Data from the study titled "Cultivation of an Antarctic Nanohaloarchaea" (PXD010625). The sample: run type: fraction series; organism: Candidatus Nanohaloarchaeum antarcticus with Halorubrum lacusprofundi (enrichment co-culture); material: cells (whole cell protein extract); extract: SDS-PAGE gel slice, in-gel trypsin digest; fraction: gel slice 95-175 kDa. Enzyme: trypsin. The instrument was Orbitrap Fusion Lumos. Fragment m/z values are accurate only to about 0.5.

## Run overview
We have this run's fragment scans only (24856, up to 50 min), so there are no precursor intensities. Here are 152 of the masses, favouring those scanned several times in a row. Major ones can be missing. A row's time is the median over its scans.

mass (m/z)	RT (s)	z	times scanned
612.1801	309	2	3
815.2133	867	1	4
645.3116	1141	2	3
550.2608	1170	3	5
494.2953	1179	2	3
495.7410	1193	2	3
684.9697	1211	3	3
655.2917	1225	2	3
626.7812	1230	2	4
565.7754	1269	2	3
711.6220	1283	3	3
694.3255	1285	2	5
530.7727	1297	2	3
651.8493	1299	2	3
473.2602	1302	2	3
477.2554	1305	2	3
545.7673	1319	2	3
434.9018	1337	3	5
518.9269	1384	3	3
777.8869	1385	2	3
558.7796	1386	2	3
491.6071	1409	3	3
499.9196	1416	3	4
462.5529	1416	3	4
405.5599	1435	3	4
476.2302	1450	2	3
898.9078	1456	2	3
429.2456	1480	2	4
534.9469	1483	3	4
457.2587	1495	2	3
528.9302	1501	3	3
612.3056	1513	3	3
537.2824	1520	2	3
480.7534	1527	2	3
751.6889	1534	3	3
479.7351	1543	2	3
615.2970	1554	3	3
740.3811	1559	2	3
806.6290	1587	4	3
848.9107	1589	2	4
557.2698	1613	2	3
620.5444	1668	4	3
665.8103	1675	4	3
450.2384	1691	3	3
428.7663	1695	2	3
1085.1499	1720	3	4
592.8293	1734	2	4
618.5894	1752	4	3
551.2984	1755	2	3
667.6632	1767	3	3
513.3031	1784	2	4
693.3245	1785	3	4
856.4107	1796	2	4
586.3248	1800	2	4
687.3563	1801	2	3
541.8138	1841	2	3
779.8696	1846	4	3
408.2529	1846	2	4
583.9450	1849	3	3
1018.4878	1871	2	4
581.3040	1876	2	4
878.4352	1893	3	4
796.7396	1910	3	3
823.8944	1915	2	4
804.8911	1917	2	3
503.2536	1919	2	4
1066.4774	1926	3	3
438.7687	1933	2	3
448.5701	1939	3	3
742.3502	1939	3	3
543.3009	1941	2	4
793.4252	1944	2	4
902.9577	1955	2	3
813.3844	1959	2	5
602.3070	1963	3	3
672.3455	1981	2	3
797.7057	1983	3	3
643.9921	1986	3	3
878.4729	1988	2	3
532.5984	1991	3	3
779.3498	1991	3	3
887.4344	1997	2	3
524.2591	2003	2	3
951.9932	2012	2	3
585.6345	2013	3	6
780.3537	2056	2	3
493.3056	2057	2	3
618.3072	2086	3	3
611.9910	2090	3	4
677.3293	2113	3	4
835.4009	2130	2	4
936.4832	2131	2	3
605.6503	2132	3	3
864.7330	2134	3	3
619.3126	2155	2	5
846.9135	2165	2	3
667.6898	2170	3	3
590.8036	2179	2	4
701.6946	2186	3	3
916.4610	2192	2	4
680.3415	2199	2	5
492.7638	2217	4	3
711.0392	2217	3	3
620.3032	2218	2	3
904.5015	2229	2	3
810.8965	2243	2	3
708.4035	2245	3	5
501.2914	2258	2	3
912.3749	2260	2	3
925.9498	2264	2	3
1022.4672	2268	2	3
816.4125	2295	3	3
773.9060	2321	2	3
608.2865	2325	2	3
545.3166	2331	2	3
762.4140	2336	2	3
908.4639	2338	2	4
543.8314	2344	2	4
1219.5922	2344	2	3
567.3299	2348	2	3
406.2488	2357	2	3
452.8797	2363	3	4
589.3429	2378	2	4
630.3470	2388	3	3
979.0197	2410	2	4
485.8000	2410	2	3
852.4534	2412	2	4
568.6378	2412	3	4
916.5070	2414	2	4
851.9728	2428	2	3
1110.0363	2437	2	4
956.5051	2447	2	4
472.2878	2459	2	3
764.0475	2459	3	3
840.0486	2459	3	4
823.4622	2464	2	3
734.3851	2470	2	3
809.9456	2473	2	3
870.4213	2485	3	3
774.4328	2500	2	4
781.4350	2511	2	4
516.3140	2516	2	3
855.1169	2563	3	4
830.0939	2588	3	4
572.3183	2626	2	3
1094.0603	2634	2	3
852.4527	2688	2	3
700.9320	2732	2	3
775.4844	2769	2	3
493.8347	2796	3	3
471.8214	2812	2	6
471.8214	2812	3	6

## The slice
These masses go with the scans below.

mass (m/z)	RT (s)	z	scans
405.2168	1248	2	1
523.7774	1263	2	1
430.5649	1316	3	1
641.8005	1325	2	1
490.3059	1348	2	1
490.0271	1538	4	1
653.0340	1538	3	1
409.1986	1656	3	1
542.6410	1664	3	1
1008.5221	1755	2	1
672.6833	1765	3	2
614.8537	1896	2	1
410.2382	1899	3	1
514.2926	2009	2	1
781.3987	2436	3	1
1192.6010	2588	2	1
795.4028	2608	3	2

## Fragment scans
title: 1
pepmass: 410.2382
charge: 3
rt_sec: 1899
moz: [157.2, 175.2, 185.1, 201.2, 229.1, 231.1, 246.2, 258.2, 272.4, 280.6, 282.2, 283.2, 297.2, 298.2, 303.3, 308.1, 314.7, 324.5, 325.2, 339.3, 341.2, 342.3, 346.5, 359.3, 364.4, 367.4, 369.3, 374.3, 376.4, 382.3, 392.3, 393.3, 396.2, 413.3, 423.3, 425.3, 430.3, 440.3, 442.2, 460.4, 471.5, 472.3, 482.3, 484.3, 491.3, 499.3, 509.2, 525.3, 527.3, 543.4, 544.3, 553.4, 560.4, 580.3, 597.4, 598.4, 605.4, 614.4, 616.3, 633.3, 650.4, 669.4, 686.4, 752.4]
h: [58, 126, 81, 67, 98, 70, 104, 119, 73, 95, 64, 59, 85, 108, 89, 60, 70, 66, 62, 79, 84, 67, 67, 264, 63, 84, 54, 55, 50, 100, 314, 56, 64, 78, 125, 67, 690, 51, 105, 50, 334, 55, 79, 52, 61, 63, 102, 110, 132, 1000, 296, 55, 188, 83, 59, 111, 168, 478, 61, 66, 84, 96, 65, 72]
Candidate sequences:
1) TTLNNAALALAR | 0.99
Identified fragments:
- 175.2: y1
- 246.2: y2
- 359.3: y3
- 543.4: y5
- 614.4: y6
- 686.4: b7
- 229.1: y2-NH3
- 341.2: y3-H2O
- 185.1: b2-H2O
- 298.2: b3-H2O
- 527.3: b5-NH3
- 669.4: b7-NH3
- 430.3: y4 or b4

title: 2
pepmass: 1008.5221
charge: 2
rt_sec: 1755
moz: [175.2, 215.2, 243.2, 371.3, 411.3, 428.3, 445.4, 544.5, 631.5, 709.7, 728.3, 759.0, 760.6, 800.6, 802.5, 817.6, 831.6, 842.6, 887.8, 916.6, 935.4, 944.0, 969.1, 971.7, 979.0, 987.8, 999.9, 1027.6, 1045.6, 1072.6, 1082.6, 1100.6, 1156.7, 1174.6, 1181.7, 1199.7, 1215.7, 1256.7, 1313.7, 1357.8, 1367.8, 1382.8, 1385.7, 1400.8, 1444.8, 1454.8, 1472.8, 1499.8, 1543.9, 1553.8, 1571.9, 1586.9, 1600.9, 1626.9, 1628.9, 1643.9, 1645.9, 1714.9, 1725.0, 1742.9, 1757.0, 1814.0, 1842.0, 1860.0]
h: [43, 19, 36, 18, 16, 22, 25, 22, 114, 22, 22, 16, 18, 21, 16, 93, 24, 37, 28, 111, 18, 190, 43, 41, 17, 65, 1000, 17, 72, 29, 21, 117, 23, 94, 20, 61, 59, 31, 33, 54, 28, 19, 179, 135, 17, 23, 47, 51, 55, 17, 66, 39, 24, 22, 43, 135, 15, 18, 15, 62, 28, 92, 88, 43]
Candidate sequences:
1) ELIGSVSREEVGESVGNVR | 0.99
Identified fragments:
- 175.2: y1
- 445.4: y4
- 544.5: y5
- 631.5: y6
- 817.6: y8
- 916.6: y9
- 1045.6: y10
- 1174.6: y11
- 709.7: y13 2+
- 887.8: y17 2+
- 944.0: y18 2+
- 243.2: b2
- 842.6: b8
- 971.7: b9
- 1100.6: b10
- 1199.7: b11
- 1256.7: b12
- 1385.7: b13
- 1472.8: b14
- 1571.9: b15
- 1628.9: b16
- 1742.9: b17
- 1842.0: b18
- 371.3: y3-NH3
- 428.3: y4-NH3
- 1027.6: y10-H2O
- 1156.7: y11-H2O
- 1313.7: y12-NH3
- 1400.8: y13-NH3
- 1499.8: y14-NH3
- 1586.9: y15-NH3
- 1643.9: y16-NH3
- 1757.0: y17-NH3
- 1082.6: b10-H2O
- 1181.7: b11-H2O
- 1367.8: b13-H2O
- 1454.8: b14-H2O
- 1553.8: b15-H2O
- 1725.0: b17-H2O
- 215.2: a2
- 1072.6: a10
- 1357.8: a13
- 1543.9: a15
- 1600.9: a16
- 1814.0: a18
- 999.9: precursor-H2O 2+

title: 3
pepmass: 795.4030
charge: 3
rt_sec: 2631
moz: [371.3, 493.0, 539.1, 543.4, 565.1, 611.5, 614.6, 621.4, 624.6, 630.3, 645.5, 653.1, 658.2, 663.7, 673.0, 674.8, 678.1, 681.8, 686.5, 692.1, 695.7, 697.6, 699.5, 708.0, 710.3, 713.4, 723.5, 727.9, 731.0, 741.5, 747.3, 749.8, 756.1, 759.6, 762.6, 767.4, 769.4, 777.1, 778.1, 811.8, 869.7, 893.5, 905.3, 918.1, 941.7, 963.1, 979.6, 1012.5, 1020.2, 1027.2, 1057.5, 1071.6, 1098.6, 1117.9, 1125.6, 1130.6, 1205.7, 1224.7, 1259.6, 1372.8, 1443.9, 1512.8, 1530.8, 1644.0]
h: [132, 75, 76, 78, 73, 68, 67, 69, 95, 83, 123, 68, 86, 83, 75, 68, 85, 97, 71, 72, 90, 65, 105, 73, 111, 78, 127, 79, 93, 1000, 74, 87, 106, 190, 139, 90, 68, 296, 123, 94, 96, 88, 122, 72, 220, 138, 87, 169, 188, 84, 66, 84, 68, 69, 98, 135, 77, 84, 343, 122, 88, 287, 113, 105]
Candidate sequences:
1) (+42.01)-SDTDDADVLRELASLPTIASPR | 0.99
Identified fragments:
- 543.4: y5
- 741.5: y7
- 371.3: y7 2+
- 941.7: y9
- 1012.5: y10
- 1125.6: y11
- 762.6: y14 2+
- 869.7: y16 2+
- 905.3: y17 2+
- 1020.2: y19 2+
- 1130.6: b10
- 1259.6: b11
- 1372.8: b12
- 1443.9: b13
- 1530.8: b14
- 1644.0: b15
- 1057.5: b20 2+
- 723.5: y7-H2O
- 621.4: b11-H2O 2+
- 678.1: b12-H2O 2+
- 713.4: b13-H2O 2+
- 1512.8: b14-H2O

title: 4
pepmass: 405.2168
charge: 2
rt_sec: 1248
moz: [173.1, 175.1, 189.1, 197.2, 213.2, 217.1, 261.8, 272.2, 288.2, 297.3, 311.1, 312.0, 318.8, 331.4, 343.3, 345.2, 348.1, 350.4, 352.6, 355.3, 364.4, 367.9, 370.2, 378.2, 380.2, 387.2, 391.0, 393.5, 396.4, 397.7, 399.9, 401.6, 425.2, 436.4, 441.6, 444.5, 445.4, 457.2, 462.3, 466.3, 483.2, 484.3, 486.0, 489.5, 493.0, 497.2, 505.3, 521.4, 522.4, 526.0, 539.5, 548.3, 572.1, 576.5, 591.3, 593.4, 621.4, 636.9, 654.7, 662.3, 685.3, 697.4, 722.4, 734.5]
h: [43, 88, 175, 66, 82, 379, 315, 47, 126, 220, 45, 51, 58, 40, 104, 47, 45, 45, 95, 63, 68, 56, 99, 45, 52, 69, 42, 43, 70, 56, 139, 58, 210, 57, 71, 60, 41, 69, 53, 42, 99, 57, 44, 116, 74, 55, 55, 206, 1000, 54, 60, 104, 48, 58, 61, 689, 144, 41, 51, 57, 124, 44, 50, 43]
Candidate sequences:
1) SEAPHLR | 0.99
Identified fragments:
- 175.1: y1
- 425.2: y3
- 522.4: y4
- 593.4: y5
- 297.3: y5 2+
- 722.4: y6
- 217.1: b2
- 189.1: a2
- 261.8: y4 2+ or b5 2+
- 288.2: b3 or y2

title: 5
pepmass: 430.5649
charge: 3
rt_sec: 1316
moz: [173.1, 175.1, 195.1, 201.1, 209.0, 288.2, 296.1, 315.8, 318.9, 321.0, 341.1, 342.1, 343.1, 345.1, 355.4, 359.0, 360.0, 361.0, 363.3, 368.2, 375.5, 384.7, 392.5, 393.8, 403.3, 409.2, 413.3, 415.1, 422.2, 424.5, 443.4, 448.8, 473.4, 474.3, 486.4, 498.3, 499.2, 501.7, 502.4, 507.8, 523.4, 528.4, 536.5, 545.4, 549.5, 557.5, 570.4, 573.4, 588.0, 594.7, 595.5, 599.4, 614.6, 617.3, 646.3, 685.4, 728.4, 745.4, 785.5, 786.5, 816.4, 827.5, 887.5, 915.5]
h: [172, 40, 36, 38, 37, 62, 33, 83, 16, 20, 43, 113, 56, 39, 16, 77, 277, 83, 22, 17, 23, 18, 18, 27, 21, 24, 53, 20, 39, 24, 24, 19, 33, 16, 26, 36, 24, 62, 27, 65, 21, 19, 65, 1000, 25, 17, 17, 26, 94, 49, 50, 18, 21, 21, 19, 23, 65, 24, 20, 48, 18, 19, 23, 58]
Candidate sequences:
1) TVSGTVDREAVR | 0.99
Identified fragments:
- 175.1: y1
- 315.8: y5 2+
- 745.4: y6
- 201.1: b2
- 288.2: b3
- 816.4: b8
- 545.4: y10 2+ or b6

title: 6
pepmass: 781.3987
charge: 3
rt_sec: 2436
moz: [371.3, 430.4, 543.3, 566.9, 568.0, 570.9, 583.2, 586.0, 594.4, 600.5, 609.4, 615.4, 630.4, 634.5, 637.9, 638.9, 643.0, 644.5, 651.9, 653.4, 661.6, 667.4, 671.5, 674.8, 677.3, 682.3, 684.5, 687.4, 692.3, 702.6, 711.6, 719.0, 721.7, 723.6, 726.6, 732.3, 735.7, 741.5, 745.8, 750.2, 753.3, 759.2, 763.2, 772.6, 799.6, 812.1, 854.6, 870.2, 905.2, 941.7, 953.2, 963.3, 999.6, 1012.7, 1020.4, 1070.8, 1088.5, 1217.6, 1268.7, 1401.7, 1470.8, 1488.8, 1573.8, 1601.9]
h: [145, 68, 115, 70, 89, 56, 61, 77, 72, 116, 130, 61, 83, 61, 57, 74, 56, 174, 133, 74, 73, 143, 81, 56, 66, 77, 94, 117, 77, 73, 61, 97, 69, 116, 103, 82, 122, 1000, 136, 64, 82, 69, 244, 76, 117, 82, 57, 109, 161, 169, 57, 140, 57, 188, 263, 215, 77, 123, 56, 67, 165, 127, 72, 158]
Against scan 3, this peptide measures about 42.01 Da lighter. The peaks in common include scan 3's y5, y7, y7 2+, y9, y10, y17 2+ and y19 2+. Moved by the same mass: that scan's b10 to 1088.5, b11 to 1217.6, b13 to 1401.7, b14 to 1488.8, b15 to 1601.9.
Candidate sequences:
1) SDTDDADVLRELASLPTIASPR | 0.99
Identified fragments:
- 430.4: y4
- 543.3: y5
- 644.5: y6
- 741.5: y7
- 371.3: y7 2+
- 854.6: y8
- 941.7: y9
- 1012.7: y10
- 812.1: y15 2+
- 905.2: y17 2+
- 1020.4: y19 2+
- 1070.8: y20 2+
- 1088.5: b10
- 1217.6: b11
- 609.4: b11 2+
- 1401.7: b13
- 1488.8: b14
- 1601.9: b15
- 723.6: y7-H2O
- 600.5: b11-H2O 2+
- 1470.8: b14-H2O

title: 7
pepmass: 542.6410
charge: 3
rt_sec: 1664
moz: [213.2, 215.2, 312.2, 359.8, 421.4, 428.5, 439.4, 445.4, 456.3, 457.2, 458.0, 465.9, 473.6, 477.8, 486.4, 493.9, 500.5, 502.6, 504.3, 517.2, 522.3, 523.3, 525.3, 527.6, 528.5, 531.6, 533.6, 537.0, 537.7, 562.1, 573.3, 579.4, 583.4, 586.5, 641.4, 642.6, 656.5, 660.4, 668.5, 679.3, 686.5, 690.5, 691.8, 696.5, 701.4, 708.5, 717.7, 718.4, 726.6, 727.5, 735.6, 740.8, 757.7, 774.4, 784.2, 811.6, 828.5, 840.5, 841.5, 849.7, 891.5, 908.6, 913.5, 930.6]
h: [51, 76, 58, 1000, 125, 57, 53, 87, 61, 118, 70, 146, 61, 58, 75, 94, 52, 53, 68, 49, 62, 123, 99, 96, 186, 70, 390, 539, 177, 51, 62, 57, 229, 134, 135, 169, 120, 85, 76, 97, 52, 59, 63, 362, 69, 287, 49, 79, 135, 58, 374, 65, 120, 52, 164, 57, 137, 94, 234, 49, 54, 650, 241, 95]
Candidate sequences:
1) RLAELIPDATTNRR | 0.90
Identified fragments:
- 445.4: y3
- 718.4: y6
- 359.8: y6 2+
- 930.6: y8
- 465.9: y8 2+
- 522.3: y9 2+
- 735.6: y13 2+
- 583.4: b5
- 696.5: b6
- 908.6: b8
- 701.4: y6-NH3
- 679.3: y12 2+ or b6-NH3
- 726.6: b13 2+ or y13-H2O 2+
- 537.0: precursor-H2O 3+

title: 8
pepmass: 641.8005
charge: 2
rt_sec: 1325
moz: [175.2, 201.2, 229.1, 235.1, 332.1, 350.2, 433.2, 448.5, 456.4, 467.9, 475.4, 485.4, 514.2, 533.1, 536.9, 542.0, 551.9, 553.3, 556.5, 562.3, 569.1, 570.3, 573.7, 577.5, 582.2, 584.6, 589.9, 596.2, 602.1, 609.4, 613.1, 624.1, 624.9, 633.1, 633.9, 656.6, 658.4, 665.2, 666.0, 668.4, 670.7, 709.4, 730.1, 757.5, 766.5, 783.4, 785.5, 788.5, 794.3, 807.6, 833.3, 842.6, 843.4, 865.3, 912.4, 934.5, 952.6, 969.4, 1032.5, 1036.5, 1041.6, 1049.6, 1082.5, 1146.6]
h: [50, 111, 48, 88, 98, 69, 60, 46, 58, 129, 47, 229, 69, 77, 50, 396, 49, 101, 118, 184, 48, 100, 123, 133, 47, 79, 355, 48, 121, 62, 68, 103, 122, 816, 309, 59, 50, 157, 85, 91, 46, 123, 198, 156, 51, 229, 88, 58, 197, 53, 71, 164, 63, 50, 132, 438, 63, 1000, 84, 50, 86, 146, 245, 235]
Candidate sequences:
1) EAIGEDDSKYR | 0.95
Identified fragments:
- 175.2: y1
- 553.3: y4
- 668.4: y5
- 783.4: y6
- 912.4: y7
- 969.4: y8
- 485.4: y8 2+
- 1082.5: y9
- 542.0: y9 2+
- 577.5: y10 2+
- 201.2: b2
- 633.1: precursor-H2O 2+

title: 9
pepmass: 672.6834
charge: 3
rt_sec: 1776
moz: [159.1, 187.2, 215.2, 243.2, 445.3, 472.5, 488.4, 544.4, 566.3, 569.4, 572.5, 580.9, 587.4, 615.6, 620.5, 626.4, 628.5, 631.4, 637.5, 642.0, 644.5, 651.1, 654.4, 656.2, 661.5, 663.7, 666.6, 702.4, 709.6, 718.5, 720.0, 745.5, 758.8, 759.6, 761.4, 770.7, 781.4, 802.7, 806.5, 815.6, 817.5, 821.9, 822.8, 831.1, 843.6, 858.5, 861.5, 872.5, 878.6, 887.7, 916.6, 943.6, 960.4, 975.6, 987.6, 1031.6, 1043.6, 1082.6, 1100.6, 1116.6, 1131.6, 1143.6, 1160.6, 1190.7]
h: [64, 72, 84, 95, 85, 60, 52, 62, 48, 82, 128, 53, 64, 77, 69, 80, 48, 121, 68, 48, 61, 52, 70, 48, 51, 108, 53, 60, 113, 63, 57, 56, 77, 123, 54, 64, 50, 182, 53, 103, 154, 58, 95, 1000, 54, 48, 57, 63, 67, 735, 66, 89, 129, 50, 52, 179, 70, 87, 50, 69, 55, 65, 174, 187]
Same neutral mass as scan 2, in a different charge state and at about the same time. Recurring here: scan 2's b10, y4, y5, y6, y8, y9, y13 2+ and y17 2+.
Candidate sequences:
1) ELIGSVSREEVGESVGNVR | 0.99
Identified fragments:
- 445.3: y4
- 544.4: y5
- 631.4: y6
- 817.5: y8
- 916.6: y9
- 709.6: y13 2+
- 802.7: y15 2+
- 831.1: y16 2+
- 887.7: y17 2+
- 243.2: b2
- 1100.6: b10
- 1082.6: b10-H2O
- 215.2: a2

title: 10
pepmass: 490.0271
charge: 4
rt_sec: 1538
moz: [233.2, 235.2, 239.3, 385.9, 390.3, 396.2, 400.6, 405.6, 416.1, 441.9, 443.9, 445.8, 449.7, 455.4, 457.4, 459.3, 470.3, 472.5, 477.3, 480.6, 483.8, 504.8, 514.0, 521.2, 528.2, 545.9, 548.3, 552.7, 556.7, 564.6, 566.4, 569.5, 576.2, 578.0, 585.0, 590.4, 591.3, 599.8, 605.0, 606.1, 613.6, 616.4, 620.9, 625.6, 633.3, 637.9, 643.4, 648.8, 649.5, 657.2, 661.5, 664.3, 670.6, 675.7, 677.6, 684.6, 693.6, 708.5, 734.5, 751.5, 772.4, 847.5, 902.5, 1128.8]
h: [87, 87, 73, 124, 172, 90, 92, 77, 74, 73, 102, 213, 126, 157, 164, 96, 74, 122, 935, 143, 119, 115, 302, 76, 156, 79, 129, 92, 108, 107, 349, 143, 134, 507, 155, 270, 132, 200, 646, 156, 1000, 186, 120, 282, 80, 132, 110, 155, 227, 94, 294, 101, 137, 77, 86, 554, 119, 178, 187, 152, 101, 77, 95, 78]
Candidate sequences:
1) AAPPKKDPHIIQALSGGEK | 0.99
Identified fragments:
- 390.3: y4
- 477.3: y5
- 239.3: y5 2+
- 590.4: y6
- 661.5: y7
- 902.5: y9
- 625.6: y12 2+
- 233.2: b5 2+
- 708.5: b7
- 585.0: b11 2+
- 648.8: b12 2+
- 684.6: b13 2+
- 772.4: y8-NH3
- 591.3: y6 M+1

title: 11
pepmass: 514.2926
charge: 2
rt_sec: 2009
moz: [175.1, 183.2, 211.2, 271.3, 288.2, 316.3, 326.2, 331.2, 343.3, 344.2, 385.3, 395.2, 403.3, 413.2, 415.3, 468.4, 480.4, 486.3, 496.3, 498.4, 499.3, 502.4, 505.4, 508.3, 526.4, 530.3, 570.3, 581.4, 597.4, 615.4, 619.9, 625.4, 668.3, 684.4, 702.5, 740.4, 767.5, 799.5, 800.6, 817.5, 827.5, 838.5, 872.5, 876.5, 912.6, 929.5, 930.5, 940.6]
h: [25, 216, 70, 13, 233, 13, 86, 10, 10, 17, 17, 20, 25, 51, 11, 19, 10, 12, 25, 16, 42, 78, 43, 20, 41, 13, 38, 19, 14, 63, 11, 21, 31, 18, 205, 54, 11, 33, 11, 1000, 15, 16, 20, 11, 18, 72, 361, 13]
Candidate sequences:
1) DIPTVVVER | 0.90
Identified fragments:
- 175.1: y1
- 403.3: y3
- 502.4: y4
- 702.5: y6
- 799.5: y7
- 326.2: b3
- 526.4: b5
- 625.4: b6
- 211.2: b2-H2O
- 505.4: precursor-H2O 2+
- 800.6: y7 M+1

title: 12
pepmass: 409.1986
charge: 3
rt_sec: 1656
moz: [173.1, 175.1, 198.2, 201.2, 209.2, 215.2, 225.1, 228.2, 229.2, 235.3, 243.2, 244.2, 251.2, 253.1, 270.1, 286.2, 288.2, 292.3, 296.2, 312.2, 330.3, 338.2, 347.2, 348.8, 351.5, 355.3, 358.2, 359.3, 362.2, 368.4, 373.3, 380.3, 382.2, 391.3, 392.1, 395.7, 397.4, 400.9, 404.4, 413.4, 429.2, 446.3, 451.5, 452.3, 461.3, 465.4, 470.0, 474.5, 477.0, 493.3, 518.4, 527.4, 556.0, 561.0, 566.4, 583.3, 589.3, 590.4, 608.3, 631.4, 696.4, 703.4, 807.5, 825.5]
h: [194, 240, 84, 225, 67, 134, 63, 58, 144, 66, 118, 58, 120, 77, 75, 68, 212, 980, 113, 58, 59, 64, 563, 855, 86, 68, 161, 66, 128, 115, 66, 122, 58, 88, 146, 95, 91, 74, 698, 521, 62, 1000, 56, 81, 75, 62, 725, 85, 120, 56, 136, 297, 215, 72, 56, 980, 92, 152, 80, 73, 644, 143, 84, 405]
Candidate sequences:
1) DGDLELHVGDR | 0.99
Identified fragments:
- 175.1: y1
- 347.2: y3
- 446.3: y4
- 583.3: y5
- 292.3: y5 2+
- 696.4: y6
- 348.8: y6 2+
- 825.5: y7
- 413.4: y7 2+
- 470.0: y8 2+
- 527.4: y9 2+
- 556.0: y10 2+
- 173.1: b2
- 288.2: b3
- 330.3: y3-NH3
- 429.2: y4-NH3
- 404.4: y7-H2O 2+
- 518.4: y9-H2O 2+
- 270.1: b3-H2O

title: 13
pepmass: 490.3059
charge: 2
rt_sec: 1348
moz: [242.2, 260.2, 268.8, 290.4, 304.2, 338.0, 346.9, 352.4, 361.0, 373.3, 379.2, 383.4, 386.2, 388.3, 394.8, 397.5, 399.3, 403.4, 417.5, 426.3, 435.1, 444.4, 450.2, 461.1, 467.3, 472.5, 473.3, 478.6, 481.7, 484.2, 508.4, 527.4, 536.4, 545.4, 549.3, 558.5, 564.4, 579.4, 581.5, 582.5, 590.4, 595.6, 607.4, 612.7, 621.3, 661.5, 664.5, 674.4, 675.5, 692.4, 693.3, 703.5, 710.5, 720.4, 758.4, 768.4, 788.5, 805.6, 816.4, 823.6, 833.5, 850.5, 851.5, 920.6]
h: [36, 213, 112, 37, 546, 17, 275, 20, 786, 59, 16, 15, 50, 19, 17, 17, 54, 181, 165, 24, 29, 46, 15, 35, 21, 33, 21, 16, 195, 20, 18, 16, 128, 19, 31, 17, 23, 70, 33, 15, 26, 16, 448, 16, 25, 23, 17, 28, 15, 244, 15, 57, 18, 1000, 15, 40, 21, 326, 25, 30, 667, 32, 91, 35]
Candidate sequences:
1) RLEHALIK | 0.99
Identified fragments:
- 260.2: y2
- 373.3: y3
- 444.4: y4
- 581.5: y5
- 823.6: y7
- 399.3: b3
- 536.4: b4
- 268.8: b4 2+
- 607.4: b5
- 304.2: b5 2+
- 720.4: b6
- 361.0: b6 2+
- 833.5: b7
- 417.5: b7 2+
- 426.3: y4-H2O
- 564.4: y5-NH3
- 346.9: y6-H2O 2+
- 403.4: y7-H2O 2+
- 590.4: b5-NH3
- 703.5: b6-NH3
- 816.4: b7-NH3
- 579.4: a5
- 692.4: y6-H2O or a6
- 805.6: a7 or y7-H2O
- 481.7: precursor-H2O 2+
- 582.5: y5 M+1

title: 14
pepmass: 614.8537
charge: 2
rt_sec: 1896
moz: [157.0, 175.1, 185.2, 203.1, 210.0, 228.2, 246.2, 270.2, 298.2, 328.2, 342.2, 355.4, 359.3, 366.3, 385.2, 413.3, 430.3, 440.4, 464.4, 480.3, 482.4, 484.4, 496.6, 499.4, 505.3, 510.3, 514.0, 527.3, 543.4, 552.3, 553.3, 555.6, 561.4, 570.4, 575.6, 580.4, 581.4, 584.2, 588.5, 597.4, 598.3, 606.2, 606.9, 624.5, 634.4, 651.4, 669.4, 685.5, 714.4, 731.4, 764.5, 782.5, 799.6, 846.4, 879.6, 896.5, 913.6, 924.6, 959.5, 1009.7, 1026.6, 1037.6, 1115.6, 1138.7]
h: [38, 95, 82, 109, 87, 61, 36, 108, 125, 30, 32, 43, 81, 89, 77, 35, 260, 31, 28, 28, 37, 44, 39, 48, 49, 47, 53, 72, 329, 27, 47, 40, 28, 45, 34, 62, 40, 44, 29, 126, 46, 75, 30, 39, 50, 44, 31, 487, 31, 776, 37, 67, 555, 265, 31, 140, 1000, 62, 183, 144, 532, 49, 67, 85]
Same neutral mass as scan 1, in a different charge state and at about the same time. Recurring here: scan 1's y2, y3 and y5.
Candidate sequences:
1) TTLNNAALALAR | 0.99
Identified fragments:
- 246.2: y2
- 359.3: y3
- 543.4: y5
- 685.5: y7
- 799.6: y8
- 913.6: y9
- 1026.6: y10
- 514.0: y10 2+
- 203.1: b2
- 228.2: y2-H2O
- 342.2: y3-NH3
- 896.5: y9-NH3
- 1009.7: y10-NH3
- 185.2: b2-H2O
- 298.2: b3-H2O
- 527.3: b5-NH3
- 669.4: b7-NH3
- 1037.6: b11-NH3
- 175.1: y1 or a2
- 430.3: y4 or b4
- 597.4: y6-NH3 or b6-H2O

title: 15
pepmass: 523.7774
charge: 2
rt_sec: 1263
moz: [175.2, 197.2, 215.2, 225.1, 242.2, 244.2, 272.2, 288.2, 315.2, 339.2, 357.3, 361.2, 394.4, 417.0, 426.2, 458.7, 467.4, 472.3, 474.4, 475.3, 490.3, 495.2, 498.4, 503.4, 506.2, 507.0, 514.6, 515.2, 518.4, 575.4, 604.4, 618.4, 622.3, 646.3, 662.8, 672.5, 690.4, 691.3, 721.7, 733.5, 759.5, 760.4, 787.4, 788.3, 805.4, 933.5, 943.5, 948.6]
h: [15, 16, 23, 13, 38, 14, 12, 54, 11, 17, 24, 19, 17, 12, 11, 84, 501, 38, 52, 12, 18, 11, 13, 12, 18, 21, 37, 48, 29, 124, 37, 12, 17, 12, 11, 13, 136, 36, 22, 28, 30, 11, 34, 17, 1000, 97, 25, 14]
Candidate sequences:
1) IKDDTGEIR | 0.99
Identified fragments:
- 175.2: y1
- 288.2: y2
- 474.4: y4
- 575.4: y5
- 690.4: y6
- 805.4: y7
- 933.5: y8
- 467.4: y8 2+
- 242.2: b2
- 357.3: b3
- 472.3: b4
- 759.5: b7
- 787.4: y7-H2O
- 458.7: y8-H2O 2+ or y8-NH3 2+
- 475.3: y4 M+1
- 691.3: y6 M+1
- 760.4: b7 M+1
- 788.3: y7-H2O M+1

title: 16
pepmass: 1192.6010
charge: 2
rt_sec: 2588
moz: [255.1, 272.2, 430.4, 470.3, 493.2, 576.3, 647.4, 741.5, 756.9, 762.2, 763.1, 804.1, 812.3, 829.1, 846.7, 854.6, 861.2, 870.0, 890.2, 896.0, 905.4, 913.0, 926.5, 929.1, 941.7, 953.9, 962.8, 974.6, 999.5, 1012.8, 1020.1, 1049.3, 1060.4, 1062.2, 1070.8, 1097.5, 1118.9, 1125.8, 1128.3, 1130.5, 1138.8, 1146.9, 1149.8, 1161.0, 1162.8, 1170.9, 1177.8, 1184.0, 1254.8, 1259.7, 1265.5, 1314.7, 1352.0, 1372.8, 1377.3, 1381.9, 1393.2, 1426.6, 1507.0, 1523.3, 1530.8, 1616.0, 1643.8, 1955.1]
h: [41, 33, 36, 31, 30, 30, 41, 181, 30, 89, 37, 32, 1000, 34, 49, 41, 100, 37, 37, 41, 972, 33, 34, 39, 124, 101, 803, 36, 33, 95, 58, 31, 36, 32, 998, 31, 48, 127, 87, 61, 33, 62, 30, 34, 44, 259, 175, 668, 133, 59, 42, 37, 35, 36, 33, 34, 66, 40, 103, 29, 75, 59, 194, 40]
The same neutral mass as scan 3, at another charge. Shared peaks include that scan's b14, b15, y7, y9, y10, y11, y17 2+ and y19 2+.
Candidate sequences:
1) (+42.01)-SDTDDADVLRELASLPTIASPR | 0.99
Identified fragments:
- 272.2: y2
- 430.4: y4
- 741.5: y7
- 854.6: y8
- 941.7: y9
- 1012.8: y10
- 1125.8: y11
- 1254.8: y12
- 812.3: y15 2+
- 905.4: y17 2+
- 962.8: y18 2+
- 1020.1: y19 2+
- 1070.8: y20 2+
- 1128.3: y21 2+
- 576.3: b5
- 647.4: b6
- 762.2: b7
- 974.6: b9
- 1130.5: b10
- 1259.7: b11
- 1372.8: b12
- 1530.8: b14
- 1643.8: b15
- 1955.1: b18
- 1507.0: y14-NH3
- 953.9: y18-H2O 2+
- 1616.0: a15
- 1184.0: precursor-H2O 2+
- 763.1: b7 M+1

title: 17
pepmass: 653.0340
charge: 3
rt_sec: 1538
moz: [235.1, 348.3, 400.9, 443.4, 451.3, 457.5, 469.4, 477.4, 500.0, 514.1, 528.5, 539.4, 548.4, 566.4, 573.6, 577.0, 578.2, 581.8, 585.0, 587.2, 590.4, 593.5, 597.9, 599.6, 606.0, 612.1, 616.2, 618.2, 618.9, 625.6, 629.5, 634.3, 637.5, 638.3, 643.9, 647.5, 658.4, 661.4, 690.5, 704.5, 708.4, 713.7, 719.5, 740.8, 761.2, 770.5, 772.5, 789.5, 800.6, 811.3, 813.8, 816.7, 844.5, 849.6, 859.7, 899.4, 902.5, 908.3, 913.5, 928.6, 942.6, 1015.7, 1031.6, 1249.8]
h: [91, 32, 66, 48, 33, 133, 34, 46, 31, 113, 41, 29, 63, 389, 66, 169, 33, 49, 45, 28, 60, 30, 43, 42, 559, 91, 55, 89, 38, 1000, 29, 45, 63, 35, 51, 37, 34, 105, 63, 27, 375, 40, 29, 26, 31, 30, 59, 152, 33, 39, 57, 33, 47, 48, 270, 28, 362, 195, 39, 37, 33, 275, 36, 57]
Same neutral mass as scan 10, in a different charge state and at about the same time. The peaks in common include scan 10's b7, b11 2+, y5, y6, y7, y9 and y12 2+.
Candidate sequences:
1) AAPPKKDPHIIQALSGGEK | 0.99
Identified fragments:
- 477.4: y5
- 590.4: y6
- 661.4: y7
- 789.5: y8
- 902.5: y9
- 1015.7: y10
- 577.0: y11 2+
- 1249.8: y12
- 625.6: y12 2+
- 859.7: y16 2+
- 908.3: y17 2+
- 606.0: y17 3+
- 593.5: b6
- 708.4: b7
- 942.6: b9
- 528.5: b10 2+
- 585.0: b11 2+
- 772.5: y8-NH3
- 690.5: b7-H2O

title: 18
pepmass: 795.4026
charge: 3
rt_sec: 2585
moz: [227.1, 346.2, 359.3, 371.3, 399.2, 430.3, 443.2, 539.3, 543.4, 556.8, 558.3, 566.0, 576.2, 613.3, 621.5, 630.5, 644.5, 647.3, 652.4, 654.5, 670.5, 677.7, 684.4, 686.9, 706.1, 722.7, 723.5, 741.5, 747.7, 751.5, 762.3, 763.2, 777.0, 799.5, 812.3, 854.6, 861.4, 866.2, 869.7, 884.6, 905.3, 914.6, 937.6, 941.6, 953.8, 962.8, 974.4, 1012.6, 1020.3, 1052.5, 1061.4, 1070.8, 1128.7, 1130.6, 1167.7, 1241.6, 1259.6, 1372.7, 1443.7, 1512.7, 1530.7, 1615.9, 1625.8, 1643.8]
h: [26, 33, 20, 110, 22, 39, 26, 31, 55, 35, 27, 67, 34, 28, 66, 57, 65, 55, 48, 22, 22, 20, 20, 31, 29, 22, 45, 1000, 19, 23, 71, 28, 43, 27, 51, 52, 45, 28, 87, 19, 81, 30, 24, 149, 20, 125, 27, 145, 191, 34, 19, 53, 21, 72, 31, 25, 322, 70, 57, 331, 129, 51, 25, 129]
Same precursor as scan 3. The peaks in common include scan 3's y5, y7, y7 2+, y9, y10, y16 2+, y17 2+ and y19 2+.
Candidate sequences:
1) (+42.01)-SDTDDADVLRELASLPTIASPR | 0.99
Identified fragments:
- 359.3: y3
- 430.3: y4
- 543.4: y5
- 644.5: y6
- 741.5: y7
- 371.3: y7 2+
- 854.6: y8
- 941.6: y9
- 1012.6: y10
- 706.1: y13 2+
- 812.3: y15 2+
- 869.7: y16 2+
- 905.3: y17 2+
- 962.8: y18 2+
- 1020.3: y19 2+
- 1070.8: y20 2+
- 346.2: b3
- 576.2: b5
- 647.3: b6
- 762.3: b7
- 861.4: b8
- 974.4: b9
- 1130.6: b10
- 566.0: b10 2+
- 1259.6: b11
- 630.5: b11 2+
- 1372.7: b12
- 686.9: b12 2+
- 1443.7: b13
- 1530.7: b14
- 1643.8: b15
- 723.5: y7-H2O
- 227.1: b2-H2O
- 443.2: b4-H2O
- 558.3: b5-H2O
- 1241.6: b11-H2O
- 621.5: b11-H2O 2+
- 1512.7: b14-H2O
- 1625.8: b15-H2O
- 763.2: b7 M+1

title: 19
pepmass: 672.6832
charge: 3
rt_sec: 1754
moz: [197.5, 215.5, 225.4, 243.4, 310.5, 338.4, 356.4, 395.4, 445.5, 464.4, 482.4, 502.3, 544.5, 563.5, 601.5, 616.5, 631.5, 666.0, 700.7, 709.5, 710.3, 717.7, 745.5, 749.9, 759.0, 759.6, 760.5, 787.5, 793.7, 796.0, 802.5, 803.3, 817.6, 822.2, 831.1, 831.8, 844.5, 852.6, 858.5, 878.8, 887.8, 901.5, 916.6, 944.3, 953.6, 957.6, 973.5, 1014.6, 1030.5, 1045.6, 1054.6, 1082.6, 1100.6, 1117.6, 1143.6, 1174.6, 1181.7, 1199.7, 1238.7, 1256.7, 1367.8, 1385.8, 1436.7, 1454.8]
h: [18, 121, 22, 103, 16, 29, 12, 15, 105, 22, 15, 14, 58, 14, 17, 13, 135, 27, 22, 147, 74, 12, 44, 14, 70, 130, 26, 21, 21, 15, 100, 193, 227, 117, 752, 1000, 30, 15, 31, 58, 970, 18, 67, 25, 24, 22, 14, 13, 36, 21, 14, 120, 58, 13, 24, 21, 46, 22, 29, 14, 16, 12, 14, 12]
Same precursor as scan 9 and at about the same time. Recurring here: that scan's y5, y6, y8, y9, y13 2+, y15 2+, y16 2+ and y17 2+.
Candidate sequences:
1) ELIGSVSREEVGESVGNVR | 0.99
Identified fragments:
- 445.5: y4
- 544.5: y5
- 631.5: y6
- 817.6: y8
- 916.6: y9
- 1045.6: y10
- 1174.6: y11
- 666.0: y12 2+
- 709.5: y13 2+
- 759.0: y14 2+
- 802.5: y15 2+
- 831.1: y16 2+
- 887.8: y17 2+
- 944.3: y18 2+
- 243.4: b2
- 1100.6: b10
- 1199.7: b11
- 700.7: y13-H2O 2+
- 793.7: y15-H2O 2+
- 822.2: y16-H2O 2+
- 878.8: y17-H2O 2+
- 225.4: b2-H2O
- 338.4: b3-H2O
- 1082.6: b10-H2O
- 1181.7: b11-H2O
- 1238.7: b12-H2O
- 215.5: a2

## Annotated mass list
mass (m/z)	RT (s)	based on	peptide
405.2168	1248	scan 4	SEAPHLR
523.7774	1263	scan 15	IKDDTGEIR
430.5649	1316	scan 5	TVSGTVDREAVR
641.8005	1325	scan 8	EAIGEDDSKYR
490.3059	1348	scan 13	RLEHALIK
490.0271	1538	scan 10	AAPPKKDPHIIQALSGGEK
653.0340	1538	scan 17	AAPPKKDPHIIQALSGGEK
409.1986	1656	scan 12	DGDLELHVGDR
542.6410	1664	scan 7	RLAELIPDATTNRR
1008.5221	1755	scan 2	ELIGSVSREEVGESVGNVR
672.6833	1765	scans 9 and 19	ELIGSVSREEVGESVGNVR
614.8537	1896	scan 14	TTLNNAALALAR
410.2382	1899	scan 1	TTLNNAALALAR
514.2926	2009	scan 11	DIPTVVVER
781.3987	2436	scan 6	SDTDDADVLRELASLPTIASPR
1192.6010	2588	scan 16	(+42.01)-SDTDDADVLRELASLPTIASPR
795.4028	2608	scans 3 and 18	(+42.01)-SDTDDADVLRELASLPTIASPR